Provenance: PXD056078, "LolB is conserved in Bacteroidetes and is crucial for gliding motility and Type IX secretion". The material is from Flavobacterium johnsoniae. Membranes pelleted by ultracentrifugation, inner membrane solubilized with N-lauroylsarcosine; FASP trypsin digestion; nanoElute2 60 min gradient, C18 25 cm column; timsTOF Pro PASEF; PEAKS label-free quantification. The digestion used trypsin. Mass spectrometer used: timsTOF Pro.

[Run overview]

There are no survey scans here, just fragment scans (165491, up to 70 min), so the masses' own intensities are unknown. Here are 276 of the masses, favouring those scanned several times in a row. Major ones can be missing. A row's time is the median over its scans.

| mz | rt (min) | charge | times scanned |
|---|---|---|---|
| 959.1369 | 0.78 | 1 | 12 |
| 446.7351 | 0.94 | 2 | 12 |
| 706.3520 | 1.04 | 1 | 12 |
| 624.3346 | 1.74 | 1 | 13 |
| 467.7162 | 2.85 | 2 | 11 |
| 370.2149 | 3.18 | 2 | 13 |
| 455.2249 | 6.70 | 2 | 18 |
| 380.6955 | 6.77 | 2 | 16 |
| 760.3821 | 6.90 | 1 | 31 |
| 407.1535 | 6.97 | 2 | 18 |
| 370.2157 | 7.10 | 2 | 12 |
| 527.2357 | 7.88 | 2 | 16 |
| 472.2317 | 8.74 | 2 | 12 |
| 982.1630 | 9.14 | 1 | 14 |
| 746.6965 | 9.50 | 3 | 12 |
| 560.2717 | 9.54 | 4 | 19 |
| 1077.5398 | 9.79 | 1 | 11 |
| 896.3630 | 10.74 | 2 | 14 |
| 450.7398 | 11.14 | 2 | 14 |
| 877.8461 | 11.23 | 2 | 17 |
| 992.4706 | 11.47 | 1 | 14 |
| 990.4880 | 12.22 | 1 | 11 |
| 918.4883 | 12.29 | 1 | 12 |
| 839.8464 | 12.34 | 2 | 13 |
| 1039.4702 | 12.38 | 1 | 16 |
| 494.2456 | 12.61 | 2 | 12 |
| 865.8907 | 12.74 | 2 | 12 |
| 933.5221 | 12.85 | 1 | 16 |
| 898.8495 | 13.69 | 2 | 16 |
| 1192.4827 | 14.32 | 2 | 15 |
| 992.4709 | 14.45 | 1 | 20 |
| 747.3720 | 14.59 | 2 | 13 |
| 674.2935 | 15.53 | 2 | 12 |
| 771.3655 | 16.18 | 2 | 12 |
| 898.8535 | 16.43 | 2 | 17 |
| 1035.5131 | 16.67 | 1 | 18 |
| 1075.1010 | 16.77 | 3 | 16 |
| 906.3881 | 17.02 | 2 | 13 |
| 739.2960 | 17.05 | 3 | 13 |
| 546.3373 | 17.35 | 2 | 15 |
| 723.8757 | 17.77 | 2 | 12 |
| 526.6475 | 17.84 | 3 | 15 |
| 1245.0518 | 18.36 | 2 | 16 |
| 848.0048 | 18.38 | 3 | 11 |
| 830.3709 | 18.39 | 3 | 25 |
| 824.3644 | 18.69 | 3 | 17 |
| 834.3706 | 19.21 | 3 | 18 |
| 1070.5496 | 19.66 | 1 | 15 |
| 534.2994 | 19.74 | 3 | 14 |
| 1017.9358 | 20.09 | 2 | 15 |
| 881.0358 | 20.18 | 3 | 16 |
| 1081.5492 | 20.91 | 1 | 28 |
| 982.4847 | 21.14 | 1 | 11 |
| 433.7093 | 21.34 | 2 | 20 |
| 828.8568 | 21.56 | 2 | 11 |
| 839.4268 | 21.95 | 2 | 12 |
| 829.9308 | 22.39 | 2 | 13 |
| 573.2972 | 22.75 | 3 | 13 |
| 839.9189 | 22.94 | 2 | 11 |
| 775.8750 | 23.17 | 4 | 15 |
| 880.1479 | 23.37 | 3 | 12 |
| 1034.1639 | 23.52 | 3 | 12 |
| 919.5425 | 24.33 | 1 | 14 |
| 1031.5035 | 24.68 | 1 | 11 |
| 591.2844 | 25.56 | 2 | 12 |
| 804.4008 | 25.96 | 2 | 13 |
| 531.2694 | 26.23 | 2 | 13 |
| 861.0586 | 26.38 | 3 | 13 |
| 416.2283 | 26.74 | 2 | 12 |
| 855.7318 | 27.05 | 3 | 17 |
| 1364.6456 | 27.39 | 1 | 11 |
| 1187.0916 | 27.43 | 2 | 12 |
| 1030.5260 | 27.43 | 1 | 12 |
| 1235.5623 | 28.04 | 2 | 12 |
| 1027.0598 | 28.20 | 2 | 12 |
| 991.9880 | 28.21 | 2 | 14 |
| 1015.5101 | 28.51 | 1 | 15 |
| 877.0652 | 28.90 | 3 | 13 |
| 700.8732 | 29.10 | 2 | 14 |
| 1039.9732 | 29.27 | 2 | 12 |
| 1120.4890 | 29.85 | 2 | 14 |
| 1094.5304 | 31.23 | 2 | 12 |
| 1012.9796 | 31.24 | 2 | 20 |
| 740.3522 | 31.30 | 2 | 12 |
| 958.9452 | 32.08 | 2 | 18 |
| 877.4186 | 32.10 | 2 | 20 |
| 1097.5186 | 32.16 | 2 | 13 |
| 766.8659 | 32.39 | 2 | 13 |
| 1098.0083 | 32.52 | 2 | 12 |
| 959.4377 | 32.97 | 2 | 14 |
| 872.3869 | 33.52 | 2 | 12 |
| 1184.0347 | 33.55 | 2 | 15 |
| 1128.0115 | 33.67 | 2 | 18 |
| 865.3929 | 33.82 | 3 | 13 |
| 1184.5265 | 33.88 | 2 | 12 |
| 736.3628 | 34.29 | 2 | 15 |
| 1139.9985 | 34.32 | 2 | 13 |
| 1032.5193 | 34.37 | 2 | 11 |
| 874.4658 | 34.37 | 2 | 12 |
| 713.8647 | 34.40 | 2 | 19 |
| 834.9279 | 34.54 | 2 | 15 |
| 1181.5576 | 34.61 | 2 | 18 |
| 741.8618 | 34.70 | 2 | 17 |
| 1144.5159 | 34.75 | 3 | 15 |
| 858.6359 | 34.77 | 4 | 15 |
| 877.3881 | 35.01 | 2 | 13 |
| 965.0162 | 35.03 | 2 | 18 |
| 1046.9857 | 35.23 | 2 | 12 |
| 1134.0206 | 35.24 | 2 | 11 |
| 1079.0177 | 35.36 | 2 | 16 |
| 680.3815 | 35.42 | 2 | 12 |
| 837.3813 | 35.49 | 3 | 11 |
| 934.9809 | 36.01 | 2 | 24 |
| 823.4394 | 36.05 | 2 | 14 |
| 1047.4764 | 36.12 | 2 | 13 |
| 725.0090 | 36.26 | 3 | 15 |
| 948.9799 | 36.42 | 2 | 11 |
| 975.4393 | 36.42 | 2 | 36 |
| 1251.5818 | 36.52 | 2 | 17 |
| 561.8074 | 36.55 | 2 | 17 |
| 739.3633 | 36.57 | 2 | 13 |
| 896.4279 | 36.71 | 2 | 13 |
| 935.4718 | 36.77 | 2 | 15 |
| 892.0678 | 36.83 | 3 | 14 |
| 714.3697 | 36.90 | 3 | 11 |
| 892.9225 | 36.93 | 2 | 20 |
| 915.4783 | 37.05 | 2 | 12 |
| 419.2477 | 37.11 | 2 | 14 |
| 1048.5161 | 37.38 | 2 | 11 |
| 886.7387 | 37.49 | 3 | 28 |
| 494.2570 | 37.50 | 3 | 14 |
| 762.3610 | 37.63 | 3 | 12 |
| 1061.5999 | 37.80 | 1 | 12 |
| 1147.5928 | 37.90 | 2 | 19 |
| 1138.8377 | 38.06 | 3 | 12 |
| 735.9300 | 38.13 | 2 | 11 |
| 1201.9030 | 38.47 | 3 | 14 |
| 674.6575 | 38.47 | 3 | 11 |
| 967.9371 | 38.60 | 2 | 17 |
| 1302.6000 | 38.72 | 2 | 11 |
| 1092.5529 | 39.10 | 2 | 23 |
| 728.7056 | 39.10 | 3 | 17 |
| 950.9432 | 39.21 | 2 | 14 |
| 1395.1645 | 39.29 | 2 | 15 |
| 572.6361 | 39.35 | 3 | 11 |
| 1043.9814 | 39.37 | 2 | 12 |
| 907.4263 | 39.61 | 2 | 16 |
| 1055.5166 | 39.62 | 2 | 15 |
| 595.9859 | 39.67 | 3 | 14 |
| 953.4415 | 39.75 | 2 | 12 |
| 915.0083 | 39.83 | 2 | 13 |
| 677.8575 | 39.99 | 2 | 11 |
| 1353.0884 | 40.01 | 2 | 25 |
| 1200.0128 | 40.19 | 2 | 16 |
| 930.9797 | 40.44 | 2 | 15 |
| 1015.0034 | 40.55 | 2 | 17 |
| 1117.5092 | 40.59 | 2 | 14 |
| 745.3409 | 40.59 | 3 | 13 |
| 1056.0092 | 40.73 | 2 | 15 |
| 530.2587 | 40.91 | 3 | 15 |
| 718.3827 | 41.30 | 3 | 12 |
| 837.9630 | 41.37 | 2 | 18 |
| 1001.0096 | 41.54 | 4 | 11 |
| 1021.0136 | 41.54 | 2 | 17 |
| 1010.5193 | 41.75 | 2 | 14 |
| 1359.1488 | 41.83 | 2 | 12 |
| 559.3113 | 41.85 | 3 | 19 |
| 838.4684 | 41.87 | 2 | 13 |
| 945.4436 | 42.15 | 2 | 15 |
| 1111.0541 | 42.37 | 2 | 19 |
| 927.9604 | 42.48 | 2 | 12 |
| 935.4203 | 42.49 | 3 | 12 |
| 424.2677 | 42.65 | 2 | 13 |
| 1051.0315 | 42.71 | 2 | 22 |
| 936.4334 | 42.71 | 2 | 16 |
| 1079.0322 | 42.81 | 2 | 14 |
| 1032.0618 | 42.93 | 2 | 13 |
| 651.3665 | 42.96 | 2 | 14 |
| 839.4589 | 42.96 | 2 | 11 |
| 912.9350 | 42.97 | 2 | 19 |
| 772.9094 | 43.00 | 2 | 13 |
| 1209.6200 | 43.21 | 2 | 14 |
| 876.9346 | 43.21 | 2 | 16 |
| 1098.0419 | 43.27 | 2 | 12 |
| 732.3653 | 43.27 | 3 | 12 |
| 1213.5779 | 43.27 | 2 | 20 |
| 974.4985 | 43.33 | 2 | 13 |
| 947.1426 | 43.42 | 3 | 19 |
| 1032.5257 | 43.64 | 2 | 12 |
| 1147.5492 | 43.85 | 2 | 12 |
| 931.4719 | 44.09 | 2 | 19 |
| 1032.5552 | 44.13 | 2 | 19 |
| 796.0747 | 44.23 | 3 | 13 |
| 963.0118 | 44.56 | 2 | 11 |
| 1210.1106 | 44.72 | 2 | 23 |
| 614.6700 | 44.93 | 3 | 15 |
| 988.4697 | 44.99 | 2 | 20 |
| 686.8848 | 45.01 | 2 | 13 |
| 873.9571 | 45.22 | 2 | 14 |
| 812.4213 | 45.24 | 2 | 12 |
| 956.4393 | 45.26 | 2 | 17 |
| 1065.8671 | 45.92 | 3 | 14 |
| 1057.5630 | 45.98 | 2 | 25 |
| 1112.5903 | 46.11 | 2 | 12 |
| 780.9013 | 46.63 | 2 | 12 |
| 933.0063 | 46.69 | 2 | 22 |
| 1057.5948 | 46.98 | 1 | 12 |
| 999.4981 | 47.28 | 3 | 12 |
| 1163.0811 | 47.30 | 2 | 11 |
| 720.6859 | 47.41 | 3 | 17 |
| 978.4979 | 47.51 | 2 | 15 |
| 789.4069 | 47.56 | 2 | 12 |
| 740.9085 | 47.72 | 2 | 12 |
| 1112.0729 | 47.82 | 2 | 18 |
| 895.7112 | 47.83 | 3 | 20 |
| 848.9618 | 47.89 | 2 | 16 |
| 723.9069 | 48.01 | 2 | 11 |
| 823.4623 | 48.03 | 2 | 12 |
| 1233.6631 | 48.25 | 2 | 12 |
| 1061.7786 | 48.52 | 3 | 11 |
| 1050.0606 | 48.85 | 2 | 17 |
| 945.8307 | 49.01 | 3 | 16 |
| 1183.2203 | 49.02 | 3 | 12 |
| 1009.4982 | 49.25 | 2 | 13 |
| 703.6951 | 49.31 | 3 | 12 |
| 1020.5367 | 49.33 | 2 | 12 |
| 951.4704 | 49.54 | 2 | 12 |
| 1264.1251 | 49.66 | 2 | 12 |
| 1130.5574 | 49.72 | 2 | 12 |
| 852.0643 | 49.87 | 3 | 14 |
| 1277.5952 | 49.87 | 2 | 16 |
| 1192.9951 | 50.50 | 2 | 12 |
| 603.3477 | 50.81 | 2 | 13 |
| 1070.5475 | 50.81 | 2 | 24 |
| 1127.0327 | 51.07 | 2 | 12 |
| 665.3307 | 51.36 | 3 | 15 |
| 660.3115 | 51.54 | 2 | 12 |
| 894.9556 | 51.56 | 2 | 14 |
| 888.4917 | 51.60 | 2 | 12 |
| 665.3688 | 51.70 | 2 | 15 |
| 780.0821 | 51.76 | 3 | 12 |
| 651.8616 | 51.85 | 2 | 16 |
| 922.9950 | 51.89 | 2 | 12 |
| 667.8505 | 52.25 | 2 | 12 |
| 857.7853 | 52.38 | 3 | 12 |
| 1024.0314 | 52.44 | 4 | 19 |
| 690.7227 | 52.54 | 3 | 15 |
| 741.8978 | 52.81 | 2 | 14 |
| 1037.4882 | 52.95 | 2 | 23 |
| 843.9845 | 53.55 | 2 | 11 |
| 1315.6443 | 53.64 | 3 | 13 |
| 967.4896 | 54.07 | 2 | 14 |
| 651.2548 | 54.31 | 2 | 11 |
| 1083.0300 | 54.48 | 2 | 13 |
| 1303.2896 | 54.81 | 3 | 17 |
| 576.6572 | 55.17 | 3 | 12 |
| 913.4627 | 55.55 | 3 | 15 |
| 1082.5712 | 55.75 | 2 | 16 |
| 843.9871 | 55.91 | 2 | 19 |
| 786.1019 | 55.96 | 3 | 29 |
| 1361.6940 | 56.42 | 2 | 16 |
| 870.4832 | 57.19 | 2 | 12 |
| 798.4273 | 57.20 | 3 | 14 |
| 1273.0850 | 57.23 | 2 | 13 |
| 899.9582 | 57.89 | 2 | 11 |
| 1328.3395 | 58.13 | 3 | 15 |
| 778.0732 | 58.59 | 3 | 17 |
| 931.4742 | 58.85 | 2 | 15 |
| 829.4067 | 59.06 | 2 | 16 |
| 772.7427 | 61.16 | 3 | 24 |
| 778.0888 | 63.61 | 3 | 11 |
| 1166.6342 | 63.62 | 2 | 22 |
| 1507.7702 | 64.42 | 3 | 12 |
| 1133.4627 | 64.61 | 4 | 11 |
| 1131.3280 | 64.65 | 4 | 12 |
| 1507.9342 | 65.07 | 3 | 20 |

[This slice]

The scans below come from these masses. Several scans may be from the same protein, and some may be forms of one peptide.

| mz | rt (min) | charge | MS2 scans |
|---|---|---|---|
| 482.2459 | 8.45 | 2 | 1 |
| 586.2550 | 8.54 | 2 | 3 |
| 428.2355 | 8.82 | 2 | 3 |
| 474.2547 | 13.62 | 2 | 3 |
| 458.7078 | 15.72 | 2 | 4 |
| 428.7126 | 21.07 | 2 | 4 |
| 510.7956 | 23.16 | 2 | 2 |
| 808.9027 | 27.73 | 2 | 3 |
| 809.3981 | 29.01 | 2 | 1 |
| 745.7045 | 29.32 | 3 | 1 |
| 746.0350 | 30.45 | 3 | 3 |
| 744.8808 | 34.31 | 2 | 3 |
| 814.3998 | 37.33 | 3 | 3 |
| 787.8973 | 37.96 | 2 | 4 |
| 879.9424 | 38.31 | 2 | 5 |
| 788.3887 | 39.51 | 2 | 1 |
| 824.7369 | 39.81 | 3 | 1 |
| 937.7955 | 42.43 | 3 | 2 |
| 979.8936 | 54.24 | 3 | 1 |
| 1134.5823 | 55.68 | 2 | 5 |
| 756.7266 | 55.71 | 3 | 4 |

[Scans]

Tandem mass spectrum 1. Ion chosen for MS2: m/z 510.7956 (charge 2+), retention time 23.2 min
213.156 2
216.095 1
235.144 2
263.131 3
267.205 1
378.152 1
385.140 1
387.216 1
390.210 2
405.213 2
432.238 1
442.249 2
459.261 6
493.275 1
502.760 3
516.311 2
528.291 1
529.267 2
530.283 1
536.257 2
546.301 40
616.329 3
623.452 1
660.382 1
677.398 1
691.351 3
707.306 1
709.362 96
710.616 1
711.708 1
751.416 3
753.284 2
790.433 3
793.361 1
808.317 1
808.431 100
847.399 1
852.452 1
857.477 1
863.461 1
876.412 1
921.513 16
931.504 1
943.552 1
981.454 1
Top candidate: VLVYSQGVR - very high
Ions assigned: b2 (213.156); y4-NH3 (442.249); y4 (459.261); y5-H2O (528.291); y5-NH3 (529.267); y5 (546.301); y6-H2O (691.351); y6 (709.362); y7-H2O (790.433); y7 (808.431); y8 (921.513)

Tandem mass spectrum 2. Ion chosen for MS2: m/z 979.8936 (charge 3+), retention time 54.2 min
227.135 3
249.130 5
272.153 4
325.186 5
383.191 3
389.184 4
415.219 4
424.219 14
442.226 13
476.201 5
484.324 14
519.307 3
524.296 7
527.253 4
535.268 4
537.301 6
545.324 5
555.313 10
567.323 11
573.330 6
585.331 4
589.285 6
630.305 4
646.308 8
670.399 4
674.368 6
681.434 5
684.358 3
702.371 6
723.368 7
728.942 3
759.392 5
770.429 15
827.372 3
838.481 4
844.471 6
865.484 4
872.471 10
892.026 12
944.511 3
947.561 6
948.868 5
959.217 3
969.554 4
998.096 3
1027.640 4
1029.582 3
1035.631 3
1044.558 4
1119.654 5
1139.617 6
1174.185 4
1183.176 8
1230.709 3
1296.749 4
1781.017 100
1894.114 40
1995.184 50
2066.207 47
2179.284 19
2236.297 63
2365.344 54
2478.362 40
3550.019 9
Top candidate: GTSTLIEGLATIPGVAQISTGTSIGKPVIR - high
Ions assigned: internal PGVA (325.186); b5-H2O (442.226); y4 (484.324); b6-H2O (555.313); b6 (573.330); a7 (674.368); b7-H2O (684.358); b7 (702.371); y14++ (728.942); b8 (759.392); b9 (872.471); y19++ (947.561); y20++ (998.096); y10 (1027.640); b11 (1044.558); b12-H2O (1139.617); y24-H2O++ (1174.185); y24++ (1183.176); y25-H2O++ (1230.709); y18 (1781.017); y19 (1894.114); y20 (1995.184); y21 (2066.207); y22 (2179.284); y23 (2236.297); y24 (2365.344)

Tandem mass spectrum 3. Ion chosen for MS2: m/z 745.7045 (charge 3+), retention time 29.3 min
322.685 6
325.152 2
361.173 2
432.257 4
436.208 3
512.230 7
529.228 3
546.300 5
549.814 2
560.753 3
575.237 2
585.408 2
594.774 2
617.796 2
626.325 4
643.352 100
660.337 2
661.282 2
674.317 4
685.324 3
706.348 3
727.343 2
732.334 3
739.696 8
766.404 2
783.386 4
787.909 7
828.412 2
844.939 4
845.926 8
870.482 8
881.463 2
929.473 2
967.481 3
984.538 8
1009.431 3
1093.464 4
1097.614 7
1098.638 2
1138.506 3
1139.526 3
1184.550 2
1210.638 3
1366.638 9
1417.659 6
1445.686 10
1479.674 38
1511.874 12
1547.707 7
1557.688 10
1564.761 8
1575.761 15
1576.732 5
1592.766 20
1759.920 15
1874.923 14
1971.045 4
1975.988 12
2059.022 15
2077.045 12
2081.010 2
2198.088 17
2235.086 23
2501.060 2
Top candidate: GTTTDANGKYELNNLPNGSLR - very high
Ions assigned: b4 (361.173); y4 (432.257); b6-H2O (529.228); y5 (546.300); b11-H2O++ (560.753); y6-NH3 (626.325); y6 (643.352); b7 (661.282); b13-H2O++ (674.317); p-H2O+++ (739.696); y14++ (787.909); y15++ (844.939); y8 (870.482); y17-NH3++ (929.473); y9-NH3 (967.481); y9 (984.538); y10 (1097.614); b11 (1138.506); b14 (1479.674); a15 (1564.761); b15 (1592.766); y16 (1759.920); y17 (1874.923); y18 (1975.988); y19-H2O (2059.022); y19 (2077.045)

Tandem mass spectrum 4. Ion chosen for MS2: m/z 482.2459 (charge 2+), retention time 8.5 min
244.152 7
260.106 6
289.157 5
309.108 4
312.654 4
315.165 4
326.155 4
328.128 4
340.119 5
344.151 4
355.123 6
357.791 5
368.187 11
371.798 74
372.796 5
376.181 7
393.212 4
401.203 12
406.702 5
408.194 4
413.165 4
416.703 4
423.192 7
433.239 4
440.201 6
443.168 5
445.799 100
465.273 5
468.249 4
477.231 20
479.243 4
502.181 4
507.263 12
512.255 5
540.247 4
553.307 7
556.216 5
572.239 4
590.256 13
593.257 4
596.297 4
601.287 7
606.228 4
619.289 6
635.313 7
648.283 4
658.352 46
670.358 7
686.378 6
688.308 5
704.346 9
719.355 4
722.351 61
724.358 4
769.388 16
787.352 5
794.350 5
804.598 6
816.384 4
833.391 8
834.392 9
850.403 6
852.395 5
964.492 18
Top candidate: LQSQNVM[+15.9949]K - high
Ions assigned: y3 (393.212); y7-H2O++ (416.703); y4 (507.263); y5 (635.313); y6-CH4SO (658.352); b6 (670.358); y6-H2O (704.346); y6 (722.351); y7-NH3 (833.391); y7-NH3 M+1 (834.392); y7 (850.403)

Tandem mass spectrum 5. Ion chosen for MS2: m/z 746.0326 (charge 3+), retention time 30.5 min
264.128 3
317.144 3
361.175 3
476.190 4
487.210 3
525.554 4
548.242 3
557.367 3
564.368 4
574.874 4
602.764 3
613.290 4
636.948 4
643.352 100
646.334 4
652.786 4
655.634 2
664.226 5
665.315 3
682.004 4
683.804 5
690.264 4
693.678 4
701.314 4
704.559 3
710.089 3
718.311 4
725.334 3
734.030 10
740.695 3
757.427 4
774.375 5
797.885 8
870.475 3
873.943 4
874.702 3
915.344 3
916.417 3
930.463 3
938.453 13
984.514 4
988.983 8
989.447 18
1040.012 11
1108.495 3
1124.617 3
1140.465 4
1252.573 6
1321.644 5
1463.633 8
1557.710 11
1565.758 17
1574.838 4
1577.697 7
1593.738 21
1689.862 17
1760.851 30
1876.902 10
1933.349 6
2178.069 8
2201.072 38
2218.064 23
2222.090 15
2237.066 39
Relative to scan 3, this peptide measures about 0.98 Da heavier. The peaks in common include that scan's b4, y6 and y8. Moved by the same mass: that scan's b15 to 1593.738.
Top candidate: GTTTDAN[+0.9840]GKYELNNLPNGSLR - moderate
Ions assigned: b4 (361.175); b5 (476.190); y6 (643.352); b13++ (683.804); y8 (870.475); y17++ (938.453); y9 (984.514); y18++ (988.983); b12 (1252.573); b14-NH3 (1463.633); y14 (1574.838); b15 (1593.738); y15 (1689.862)

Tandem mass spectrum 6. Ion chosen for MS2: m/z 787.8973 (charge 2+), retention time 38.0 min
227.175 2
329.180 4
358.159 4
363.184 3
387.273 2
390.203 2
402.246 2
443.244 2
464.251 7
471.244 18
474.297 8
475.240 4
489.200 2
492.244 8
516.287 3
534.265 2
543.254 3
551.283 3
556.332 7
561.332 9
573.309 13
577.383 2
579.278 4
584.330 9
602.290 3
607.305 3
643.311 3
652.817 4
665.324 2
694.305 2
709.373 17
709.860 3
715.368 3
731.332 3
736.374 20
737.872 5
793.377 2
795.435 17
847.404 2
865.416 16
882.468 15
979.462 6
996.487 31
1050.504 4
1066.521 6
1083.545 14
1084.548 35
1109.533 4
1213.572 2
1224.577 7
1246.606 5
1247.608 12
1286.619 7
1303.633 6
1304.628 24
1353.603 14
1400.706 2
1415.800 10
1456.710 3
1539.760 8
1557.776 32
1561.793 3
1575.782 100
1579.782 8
Top candidate: TGIGYSNSSFSSVLR - very high
Ions assigned: b4 (329.180); y3 (387.273); a5 (464.251); y4 (474.297); b5 (492.244); a6 (551.283); y5 (561.332); b6 (579.278); y12-H2O++ (643.311); y7 (795.435); y8 (882.468); y10-NH3 (1066.521); y10 (1083.545); y11 (1246.606); y12-NH3 (1286.619); y12 (1303.633); y14-NH3 (1456.710)

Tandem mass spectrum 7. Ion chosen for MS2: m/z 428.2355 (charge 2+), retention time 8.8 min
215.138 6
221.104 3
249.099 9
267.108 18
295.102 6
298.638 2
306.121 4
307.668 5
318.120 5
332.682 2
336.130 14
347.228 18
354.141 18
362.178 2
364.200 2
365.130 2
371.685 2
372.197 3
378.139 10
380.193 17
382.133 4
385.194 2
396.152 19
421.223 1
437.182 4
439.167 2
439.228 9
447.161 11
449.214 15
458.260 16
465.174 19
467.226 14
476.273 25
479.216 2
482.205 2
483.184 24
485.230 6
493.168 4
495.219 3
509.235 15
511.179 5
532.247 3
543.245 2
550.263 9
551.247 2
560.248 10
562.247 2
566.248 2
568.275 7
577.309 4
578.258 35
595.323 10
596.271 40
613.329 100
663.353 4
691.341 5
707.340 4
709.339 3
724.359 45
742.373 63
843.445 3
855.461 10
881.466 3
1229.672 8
Top candidate: IEHESIK - very high
Ions assigned: a2 (215.138); internal EH-H2O (249.099); internal EH (267.108); b5++ (298.638); internal HES-H2O (336.130); y3 (347.228); internal HES (354.141); b3-H2O (362.178); y6++ (371.685); internal EHE-H2O (378.139); b3 (380.193); internal EHE (396.152); y4-H2O (458.260); internal HESI (467.226); y4 (476.273); internal EHES (483.184); b4 (509.235); a5 (568.275); b5-H2O (578.258); y5-H2O (595.323); b5 (596.271); y5 (613.329); b6-H2O (691.341); y6-H2O (724.359); y6 (742.373); p (855.461)

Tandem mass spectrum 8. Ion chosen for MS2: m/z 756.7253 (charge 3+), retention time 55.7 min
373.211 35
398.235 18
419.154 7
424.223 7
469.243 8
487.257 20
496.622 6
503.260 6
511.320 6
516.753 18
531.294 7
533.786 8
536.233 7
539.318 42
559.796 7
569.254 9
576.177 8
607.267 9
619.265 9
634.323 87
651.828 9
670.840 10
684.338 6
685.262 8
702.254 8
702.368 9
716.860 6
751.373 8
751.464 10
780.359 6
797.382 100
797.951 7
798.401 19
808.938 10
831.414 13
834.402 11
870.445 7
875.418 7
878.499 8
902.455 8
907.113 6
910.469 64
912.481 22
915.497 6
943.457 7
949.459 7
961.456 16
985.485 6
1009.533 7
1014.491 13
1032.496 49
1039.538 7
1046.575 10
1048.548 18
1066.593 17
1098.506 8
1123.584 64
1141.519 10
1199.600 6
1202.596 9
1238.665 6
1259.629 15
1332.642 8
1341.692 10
Top candidate: GPASLLYGSDALGGVLYFNPEK - very high
Ions assigned: y3 (373.211); internal LYF (424.223); y4-H2O (469.243); y4 (487.257); y9++ (533.786); b6 (539.318); y5 (634.323); y6-NH3 (780.359); y6 (797.382); y7 (910.469); b10-H2O (943.457); b10 (961.456); y8 (1009.533); b11-H2O (1014.491); b11 (1032.496); y9-H2O (1048.548); y10 (1123.584); b13 (1202.596); b14 (1259.629)

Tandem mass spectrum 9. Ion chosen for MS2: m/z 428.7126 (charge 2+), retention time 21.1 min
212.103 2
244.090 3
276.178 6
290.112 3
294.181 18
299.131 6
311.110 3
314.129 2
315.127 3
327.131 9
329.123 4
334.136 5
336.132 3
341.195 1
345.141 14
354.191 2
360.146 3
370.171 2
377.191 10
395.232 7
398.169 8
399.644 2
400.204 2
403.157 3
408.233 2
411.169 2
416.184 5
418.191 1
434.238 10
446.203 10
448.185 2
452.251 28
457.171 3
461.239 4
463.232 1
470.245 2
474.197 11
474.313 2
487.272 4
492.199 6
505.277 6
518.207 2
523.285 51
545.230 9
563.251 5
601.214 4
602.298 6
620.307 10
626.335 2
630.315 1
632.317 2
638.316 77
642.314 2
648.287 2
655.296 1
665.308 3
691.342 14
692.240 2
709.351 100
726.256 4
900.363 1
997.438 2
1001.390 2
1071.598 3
Top candidate: FADAGTFK - very high
Ions assigned: y2 (294.181); b3 (334.136); internal DAGT (345.141); y3 (395.232); y4-H2O (434.238); y4 (452.251); y5-H2O (505.277); y5 (523.285); b6-H2O (545.230); b6 (563.251); y6-H2O (620.307); y6 (638.316); y7-H2O (691.342); y7 (709.351)

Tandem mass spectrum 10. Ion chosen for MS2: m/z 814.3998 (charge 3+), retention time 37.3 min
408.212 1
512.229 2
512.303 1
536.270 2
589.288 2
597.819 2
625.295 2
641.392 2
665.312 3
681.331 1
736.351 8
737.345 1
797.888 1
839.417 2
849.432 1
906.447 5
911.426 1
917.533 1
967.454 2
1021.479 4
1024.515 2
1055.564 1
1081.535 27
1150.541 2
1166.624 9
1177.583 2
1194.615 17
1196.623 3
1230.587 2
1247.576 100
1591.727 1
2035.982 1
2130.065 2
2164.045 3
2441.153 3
Top candidate: YNYNKLDIGIPEDGIAEQSSSK - very high
Ions assigned: y4 (408.212); y5 (536.270); b10++ (597.819); y6 (665.312); y7 (736.351); y8 (849.432); y9 (906.447); b7 (911.426); y10 (1021.479); b8 (1024.515); b9 (1081.535); y11 (1150.541); a10 (1166.624); b10-NH3 (1177.583); b10 (1194.615); y12 (1247.576)

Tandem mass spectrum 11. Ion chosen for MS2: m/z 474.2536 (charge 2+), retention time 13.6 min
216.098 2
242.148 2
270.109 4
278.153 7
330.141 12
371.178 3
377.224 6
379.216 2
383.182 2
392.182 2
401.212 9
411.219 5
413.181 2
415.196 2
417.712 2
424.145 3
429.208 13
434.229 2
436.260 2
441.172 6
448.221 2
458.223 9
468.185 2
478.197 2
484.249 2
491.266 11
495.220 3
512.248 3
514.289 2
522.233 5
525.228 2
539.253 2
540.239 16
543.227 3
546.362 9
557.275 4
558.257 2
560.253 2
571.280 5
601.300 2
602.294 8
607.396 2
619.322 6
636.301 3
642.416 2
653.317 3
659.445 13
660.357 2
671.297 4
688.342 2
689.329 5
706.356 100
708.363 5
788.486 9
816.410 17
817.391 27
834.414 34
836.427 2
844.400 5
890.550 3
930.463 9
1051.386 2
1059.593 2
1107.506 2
Compared with scan 4, the neutral mass is about 15.98 Da lighter. Moved by the same mass: that scan's y3 to 377.224, y4 to 491.266, y5 to 619.322, y6 to 706.356, y7 to 834.414.
Top candidate: LQSQNVMK - very high
Ions assigned: internal QS (216.098); b2 (242.148); y2 (278.153); internal SQN (330.141); y3 (377.224); y7++ (417.712); internal SQNV (429.208); y4 (491.266); b5 (571.280); y5-NH3 (602.294); y5 (619.322); b6-NH3 (653.317); y6-H2O (688.342); y6-NH3 (689.329); y6 (706.356); y7-H2O (816.410); y7-NH3 (817.391); y7 (834.414)

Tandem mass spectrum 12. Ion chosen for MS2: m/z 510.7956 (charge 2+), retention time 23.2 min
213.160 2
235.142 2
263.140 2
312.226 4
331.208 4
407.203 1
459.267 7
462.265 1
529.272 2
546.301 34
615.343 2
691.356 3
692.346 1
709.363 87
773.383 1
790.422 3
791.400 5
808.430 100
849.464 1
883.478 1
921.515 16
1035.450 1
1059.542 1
Same precursor as scan 1 and at about the same time. Recurring here: that scan's b2, y4, y5, y6, y7 and y8.
Top candidate: VLVYSQGVR - very high
Ions assigned: b2 (213.160); internal VY-CO (235.142); internal VY (263.140); b3 (312.226); y3 (331.208); y4 (459.267); y5-NH3 (529.272); y5 (546.301); y6-H2O (691.356); y6 (709.363); y7-H2O (790.422); y7-NH3 (791.400); y7 (808.430); y8 (921.515)

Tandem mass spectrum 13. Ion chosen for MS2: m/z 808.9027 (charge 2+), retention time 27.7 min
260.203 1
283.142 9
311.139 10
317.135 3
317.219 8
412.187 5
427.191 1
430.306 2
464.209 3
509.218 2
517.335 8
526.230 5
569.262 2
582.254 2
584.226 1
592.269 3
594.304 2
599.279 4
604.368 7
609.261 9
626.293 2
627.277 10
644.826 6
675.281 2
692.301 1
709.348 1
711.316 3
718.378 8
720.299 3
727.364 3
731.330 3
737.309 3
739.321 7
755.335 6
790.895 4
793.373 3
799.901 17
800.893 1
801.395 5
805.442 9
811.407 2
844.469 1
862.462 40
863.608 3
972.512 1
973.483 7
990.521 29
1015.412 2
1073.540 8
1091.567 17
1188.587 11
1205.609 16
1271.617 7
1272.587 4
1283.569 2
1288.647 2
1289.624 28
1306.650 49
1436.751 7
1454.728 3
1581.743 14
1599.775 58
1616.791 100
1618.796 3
Top candidate: YFTNTQGSNSSIGLK - very high
Ions assigned: a2 (283.142); b2 (311.139); y3 (317.219); b3 (412.187); y4 (430.306); y5 (517.335); b4 (526.230); y12-H2O++ (594.304); a5 (599.279); y6 (604.368); b5-H2O (609.261); b5 (627.277); y13-H2O++ (644.826); y14++ (727.364); b6 (755.335); p-H2O++ (799.901); y8 (805.442); y9 (862.462); y10-H2O (972.512); y10 (990.521); y11 (1091.567); y12-NH3 (1188.587); y12 (1205.609); y13-H2O (1288.647); y13-NH3 (1289.624); y13 (1306.650); p (1616.791)

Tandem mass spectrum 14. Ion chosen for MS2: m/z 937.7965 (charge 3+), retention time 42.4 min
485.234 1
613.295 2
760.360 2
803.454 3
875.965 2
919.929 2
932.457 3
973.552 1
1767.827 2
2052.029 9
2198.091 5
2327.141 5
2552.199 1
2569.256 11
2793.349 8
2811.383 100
Top candidate: IENQQFGDEHGLGLNDAGIESVEVIK - high
Ions assigned: b4 (485.234); b5 (613.295); b6 (760.360); y7 (803.454); y17++ (875.965); b17++ (919.929); y9 (973.552); b16 (1767.827); y20 (2052.029); y22 (2327.141); b24 (2552.199); y24 (2569.256); p (2811.383)

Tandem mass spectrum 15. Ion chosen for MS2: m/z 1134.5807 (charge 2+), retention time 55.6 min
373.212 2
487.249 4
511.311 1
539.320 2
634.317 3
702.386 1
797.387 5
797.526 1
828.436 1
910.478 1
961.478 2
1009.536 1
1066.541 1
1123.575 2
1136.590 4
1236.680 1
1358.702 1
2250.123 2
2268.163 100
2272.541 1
Same neutral mass as scan 8, in a different charge state and at about the same time. Shared peaks include scan 8's b10, y3, y4, y5, y6, y7, y8 and y10.
Top candidate: GPASLLYGSDALGGVLYFNPEK - very high
Ions assigned: y3 (373.212); y4 (487.249); b6 (539.320); y5 (634.317); b7 (702.386); y6 (797.387); b9-H2O (828.436); y7 (910.478); b10 (961.478); y8 (1009.536); y9 (1066.541); y10 (1123.575); y11 (1236.680); b15 (1358.702); p (2268.163)

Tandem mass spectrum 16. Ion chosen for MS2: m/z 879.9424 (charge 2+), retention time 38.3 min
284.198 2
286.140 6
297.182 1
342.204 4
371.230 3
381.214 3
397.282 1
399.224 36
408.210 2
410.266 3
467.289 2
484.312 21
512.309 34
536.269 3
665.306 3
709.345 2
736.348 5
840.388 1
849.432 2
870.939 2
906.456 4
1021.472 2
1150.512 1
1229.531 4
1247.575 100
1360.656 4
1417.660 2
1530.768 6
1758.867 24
Against scan 10, this peptide measures about 682.31 Da lighter. Shared peaks include scan 10's y4, y5, y6, y7, y8, y9, y10 and y12. Moved by the same mass: that scan's b8 to 342.204 (b3 here), b9 to 399.224 (b4 here), b10 to 512.309 (b5 here).
Top candidate: LDIGIPEDGIAEQSSSK - very high
Ions assigned: internal IGI (284.198); internal DIG (286.140); b3 (342.204); a4 (371.230); b4-H2O (381.214); b4 (399.224); y4 (408.210); a5 (484.312); b5 (512.309); y5 (536.269); y6 (665.306); y14++ (709.345); y7 (736.348); y8 (849.432); p-H2O++ (870.939); y9 (906.456); y10 (1021.472); y11 (1150.512); y12 (1247.575); y13 (1360.656); y15 (1530.768); p (1758.867)

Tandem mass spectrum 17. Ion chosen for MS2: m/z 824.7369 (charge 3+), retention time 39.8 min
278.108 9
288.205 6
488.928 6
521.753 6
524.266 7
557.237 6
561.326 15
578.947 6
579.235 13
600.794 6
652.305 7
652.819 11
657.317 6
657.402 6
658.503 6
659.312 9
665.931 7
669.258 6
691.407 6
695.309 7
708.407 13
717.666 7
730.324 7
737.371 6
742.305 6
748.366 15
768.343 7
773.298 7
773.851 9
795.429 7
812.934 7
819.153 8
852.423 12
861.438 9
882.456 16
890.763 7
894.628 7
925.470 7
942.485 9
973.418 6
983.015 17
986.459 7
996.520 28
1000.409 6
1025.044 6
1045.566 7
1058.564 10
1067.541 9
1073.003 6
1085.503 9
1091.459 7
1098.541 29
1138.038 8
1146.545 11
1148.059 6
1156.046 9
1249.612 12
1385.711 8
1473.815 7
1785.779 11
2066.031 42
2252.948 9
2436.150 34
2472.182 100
Against scan 6, this peptide measures about 897.41 Da heavier. Shared peaks include scan 6's y5, y7 and y8.
Top candidate: YNETDFKTGIGYSNSSFSSVLR - high
Ions assigned: b2 (278.108); y2 (288.205); y5 (561.326); y12++ (652.305); b12++ (695.309); y6 (708.407); b13-NH3++ (730.324); y14++ (737.371); y7 (795.429); y8 (882.456); y17++ (925.470); y9 (996.520); y21-NH3++ (1146.545); y19 (2066.031)

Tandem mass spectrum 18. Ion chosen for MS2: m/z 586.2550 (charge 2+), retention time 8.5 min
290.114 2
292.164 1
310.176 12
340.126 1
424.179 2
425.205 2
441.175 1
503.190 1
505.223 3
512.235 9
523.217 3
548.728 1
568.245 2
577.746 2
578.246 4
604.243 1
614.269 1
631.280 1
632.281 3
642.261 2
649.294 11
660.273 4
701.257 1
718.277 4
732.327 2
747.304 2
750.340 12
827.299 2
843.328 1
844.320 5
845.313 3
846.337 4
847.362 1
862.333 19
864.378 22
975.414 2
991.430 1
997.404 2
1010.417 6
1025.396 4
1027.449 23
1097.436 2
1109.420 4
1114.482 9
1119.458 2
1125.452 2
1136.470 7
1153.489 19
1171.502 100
Top candidate: GSYNTHSDYK - very high
Ions assigned: b3-H2O (290.114); y2-H2O (292.164); y2 (310.176); internal HSD (340.126); y7-NH3++ (424.179); y3 (425.205); internal THSD (441.175); internal HSDY (503.190); y8-H2O++ (505.223); y4 (512.235); b5 (523.217); p-NH3++ (577.746); y5-H2O (631.280); a6 (632.281); b6-H2O (642.261); y5 (649.294); b6 (660.273); y6-H2O (732.327); b7 (747.304); y6 (750.340); b8-H2O (844.320); b8-NH3 (845.313); y7-NH3 (847.362); b8 (862.333); y7 (864.378); a9 (997.404); y8-NH3 (1010.417); b9 (1025.396); y8 (1027.449); y9 (1114.482); p (1171.502)

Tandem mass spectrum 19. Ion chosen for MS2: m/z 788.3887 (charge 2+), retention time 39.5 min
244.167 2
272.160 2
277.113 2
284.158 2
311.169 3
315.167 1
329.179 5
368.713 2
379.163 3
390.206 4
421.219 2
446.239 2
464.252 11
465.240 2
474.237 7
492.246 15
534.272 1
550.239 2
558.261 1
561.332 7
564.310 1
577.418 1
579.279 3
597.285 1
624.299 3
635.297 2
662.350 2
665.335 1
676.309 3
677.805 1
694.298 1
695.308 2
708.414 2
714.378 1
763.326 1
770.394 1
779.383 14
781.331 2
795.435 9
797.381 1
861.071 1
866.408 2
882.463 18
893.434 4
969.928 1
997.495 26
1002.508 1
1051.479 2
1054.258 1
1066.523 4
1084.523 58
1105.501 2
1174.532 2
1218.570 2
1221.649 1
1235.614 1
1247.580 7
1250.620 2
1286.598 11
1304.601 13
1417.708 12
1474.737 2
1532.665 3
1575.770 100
Relative to scan 6, this peptide measures about 0.98 Da heavier. Recurring here: that scan's b4, b5, b6, y5, y7 and y8. Shifted by that mass: that scan's y10 to 1084.523, y11 to 1247.580, y12 to 1304.601.
Top candidate: TGIGYSN[+0.9840]SSFSSVLR - very high
Ions assigned: a3 (244.167); b3 (272.160); b4-H2O (311.169); b4 (329.179); a5 (464.252); b5-H2O (474.237); b5 (492.246); y5 (561.332); b6 (579.279); y11++ (624.299); b7 (694.298); y6 (708.414); b8-H2O (763.326); p-H2O++ (779.383); b8 (781.331); y7 (795.435); y8 (882.463); y9 (997.495); y10-H2O (1066.523); y10 (1084.523); y11 (1247.580); y12-H2O (1286.598); y12 (1304.601); y13 (1417.708); y14 (1474.737); p (1575.770)

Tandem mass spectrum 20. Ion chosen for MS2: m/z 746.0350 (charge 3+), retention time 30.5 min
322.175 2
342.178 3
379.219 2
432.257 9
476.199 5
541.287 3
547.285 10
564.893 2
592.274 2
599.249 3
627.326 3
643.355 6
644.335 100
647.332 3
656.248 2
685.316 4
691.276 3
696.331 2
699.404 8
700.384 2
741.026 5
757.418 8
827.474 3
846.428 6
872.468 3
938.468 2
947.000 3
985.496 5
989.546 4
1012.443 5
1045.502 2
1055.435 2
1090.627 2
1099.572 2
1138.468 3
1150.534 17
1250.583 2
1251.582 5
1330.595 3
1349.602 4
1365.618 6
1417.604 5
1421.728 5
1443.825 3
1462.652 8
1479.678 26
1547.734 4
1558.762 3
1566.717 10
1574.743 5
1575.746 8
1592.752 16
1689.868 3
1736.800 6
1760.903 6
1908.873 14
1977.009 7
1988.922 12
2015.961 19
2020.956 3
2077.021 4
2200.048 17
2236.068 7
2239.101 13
Relative to scan 3, this peptide measures about 0.99 Da heavier. The peaks in common include that scan's b14, b15 and y4. Moved by the same mass: that scan's y5 to 547.285, y6 to 644.335, y16 to 1760.903.
Top candidate: GTTTDANGKYELNNLPN[+0.9840]GSLR - high
Ions assigned: internal LNN (342.178); y7++ (379.219); y4 (432.257); b5 (476.199); y10-NH3++ (541.287); y5 (547.285); y6 (644.335); y7 (757.418); y17++ (938.468); y9 (985.496); b12 (1251.582); b13 (1365.618); b14-NH3 (1462.652); b14 (1479.678); y14-NH3 (1558.762); b15-H2O (1574.743); b15-NH3 (1575.746); b15 (1592.752); y15 (1689.868); y16 (1760.903)

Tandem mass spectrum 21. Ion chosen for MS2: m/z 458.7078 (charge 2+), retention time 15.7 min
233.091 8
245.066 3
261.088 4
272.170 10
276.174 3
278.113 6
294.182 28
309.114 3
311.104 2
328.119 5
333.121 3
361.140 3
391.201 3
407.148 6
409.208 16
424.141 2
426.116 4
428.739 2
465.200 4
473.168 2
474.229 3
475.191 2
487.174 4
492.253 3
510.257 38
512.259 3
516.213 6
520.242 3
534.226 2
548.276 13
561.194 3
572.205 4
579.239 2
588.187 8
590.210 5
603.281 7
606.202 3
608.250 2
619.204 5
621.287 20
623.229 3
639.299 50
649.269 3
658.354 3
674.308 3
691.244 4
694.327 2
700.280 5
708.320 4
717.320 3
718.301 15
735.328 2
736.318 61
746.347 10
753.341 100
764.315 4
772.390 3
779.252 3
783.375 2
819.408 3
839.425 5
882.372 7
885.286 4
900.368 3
Top candidate: YNETDFK - very high
Ions assigned: b2-NH3 (261.088); b2 (278.113); y2 (294.182); y3-H2O (391.201); y3 (409.208); y4 (510.257); b5-NH3 (606.202); y5-H2O (621.287); b5 (623.229); y5 (639.299); y6-H2O (735.328); y6-NH3 (736.318); y6 (753.341)

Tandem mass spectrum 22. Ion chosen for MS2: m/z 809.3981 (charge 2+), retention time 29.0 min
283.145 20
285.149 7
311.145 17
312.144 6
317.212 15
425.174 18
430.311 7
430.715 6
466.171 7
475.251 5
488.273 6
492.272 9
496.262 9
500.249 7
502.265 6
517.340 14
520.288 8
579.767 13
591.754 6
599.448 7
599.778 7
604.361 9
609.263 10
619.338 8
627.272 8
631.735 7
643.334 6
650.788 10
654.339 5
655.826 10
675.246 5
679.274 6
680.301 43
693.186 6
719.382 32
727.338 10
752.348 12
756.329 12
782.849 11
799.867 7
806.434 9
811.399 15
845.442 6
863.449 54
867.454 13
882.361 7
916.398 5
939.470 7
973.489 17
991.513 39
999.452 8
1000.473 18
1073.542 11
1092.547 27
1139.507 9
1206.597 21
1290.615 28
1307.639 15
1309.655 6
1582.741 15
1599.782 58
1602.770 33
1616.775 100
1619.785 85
Compared with scan 13, this peptide measures about 0.99 Da heavier. Shared peaks include scan 13's b2, b5, y3, y5 and y6. Shifted by that mass: scan 13's y8 to 806.434, y9 to 863.449, y10 to 991.513, y11 to 1092.547, y12 to 1206.597.
Top candidate: YFTNTQGSN[+0.9840]SSIGLK - very high
Ions assigned: a2 (283.145); b2 (311.145); y3 (317.212); y10++ (496.262); y5 (517.340); y6 (604.361); b5-H2O (609.263); b5 (627.272); y7 (719.382); y8 (806.434); y9-H2O (845.442); y9 (863.449); b8-NH3 (882.361); y10-H2O (973.489); y10 (991.513); y11 (1092.547); y12 (1206.597); y13-NH3 (1290.615); y13 (1307.639)

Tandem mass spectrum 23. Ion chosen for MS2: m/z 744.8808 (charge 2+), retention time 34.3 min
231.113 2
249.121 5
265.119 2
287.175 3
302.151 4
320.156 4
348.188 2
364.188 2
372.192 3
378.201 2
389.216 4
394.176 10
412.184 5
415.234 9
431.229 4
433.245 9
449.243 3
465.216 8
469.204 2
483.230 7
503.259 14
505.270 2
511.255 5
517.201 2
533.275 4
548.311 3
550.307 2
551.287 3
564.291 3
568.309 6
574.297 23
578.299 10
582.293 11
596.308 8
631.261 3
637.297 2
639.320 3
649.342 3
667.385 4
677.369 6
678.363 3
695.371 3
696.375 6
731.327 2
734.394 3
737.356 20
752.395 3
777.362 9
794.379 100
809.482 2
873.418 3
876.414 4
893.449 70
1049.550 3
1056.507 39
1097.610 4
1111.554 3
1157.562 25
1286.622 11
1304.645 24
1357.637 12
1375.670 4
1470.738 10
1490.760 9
Top candidate: IAFTYVGYANQNK - very high
Ions assigned: internal TY (265.119); internal TYV (364.188); y3-NH3 (372.192); y3 (389.216); internal FTY-H2O (394.176); internal FTY (412.184); b4-H2O (415.234); b4 (433.245); y4 (503.259); internal FTYV (511.255); y5 (574.297); b5-H2O (578.299); b5 (596.308); a6 (667.385); b6-H2O (677.369); b6 (695.371); b7-H2O (734.394); y6 (737.356); b7 (752.395); y7-NH3 (777.362); y7 (794.379); y8-NH3 (876.414); y8 (893.449); y9 (1056.507); y10 (1157.562); y11-H2O (1286.622); y11 (1304.645); y12-H2O (1357.637); y12 (1375.670)

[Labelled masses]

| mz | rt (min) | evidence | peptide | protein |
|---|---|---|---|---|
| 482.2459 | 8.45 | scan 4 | LQSQNVM[+15.9949]K | SusC-like TonB-dependent receptor (A5FKB8) |
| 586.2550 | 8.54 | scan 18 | GSYNTHSDYK | SusC-like TonB-dependent receptor (A5FKB8) |
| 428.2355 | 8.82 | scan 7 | IEHESIK | SusC-like TonB-dependent receptor (A5FKB8) |
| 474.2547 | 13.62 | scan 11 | LQSQNVMK | SusC-like TonB-dependent receptor (A5FKB8) |
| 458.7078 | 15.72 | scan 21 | YNETDFK | SusC-like TonB-dependent receptor (A5FKB8) |
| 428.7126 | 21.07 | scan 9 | FADAGTFK | SusC-like TonB-dependent receptor (A5FKB8) |
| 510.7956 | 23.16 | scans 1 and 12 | VLVYSQGVR | SusC-like TonB-dependent receptor (A5FKB8) |
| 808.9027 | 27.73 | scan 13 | YFTNTQGSNSSIGLK | SusC-like TonB-dependent receptor (A5FKB8) |
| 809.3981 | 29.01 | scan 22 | YFTNTQGSN[+0.9840]SSIGLK | SusC-like TonB-dependent receptor (A5FKB8) |
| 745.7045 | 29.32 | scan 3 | GTTTDANGKYELNNLPNGSLR | SusC-like TonB-dependent receptor (A5FKB8) |
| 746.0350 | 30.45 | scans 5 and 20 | GTTTDANGKYELNNLPN[+0.9840]GSLR | SusC-like TonB-dependent receptor (A5FKB8) |
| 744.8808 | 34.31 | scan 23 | IAFTYVGYANQNK | SusC-like TonB-dependent receptor (A5FKB8) |
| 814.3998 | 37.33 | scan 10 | YNYNKLDIGIPEDGIAEQSSSK | SusC-like TonB-dependent receptor (A5FKB8) |
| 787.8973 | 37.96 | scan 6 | TGIGYSNSSFSSVLR | SusC-like TonB-dependent receptor (A5FKB8) |
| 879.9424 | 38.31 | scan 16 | LDIGIPEDGIAEQSSSK | SusC-like TonB-dependent receptor (A5FKB8) |
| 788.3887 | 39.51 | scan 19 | TGIGYSN[+0.9840]SSFSSVLR | SusC-like TonB-dependent receptor (A5FKB8) |
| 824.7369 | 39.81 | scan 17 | YNETDFKTGIGYSNSSFSSVLR | SusC-like TonB-dependent receptor (A5FKB8) |
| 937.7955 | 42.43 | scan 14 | IENQQFGDEHGLGLNDAGIESVEVIK | SusC-like TonB-dependent receptor (A5FKB8) |
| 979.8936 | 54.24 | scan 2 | GTSTLIEGLATIPGVAQISTGTSIGKPVIR | SusC-like TonB-dependent receptor (A5FKB8) |
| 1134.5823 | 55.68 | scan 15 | GPASLLYGSDALGGVLYFNPEK | SusC-like TonB-dependent receptor (A5FKB8) |
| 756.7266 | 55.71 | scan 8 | GPASLLYGSDALGGVLYFNPEK | SusC-like TonB-dependent receptor (A5FKB8) |

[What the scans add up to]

- Scans 1, 2, 3, 4, 6, 7, 8, 9, 10, 11, 12, 13, 14, 15, 16, 17, 18, 19, 20, 21, 22 and 23: 16 peptides of SusC-like TonB-dependent receptor (Fjoh_1314, A5FKB8). These scans cover residues 47-80, 114-128, 134-163, 170-234, 241-255, 267-276 and 288-331 of its 735 residues. Scan 5 may belong here too.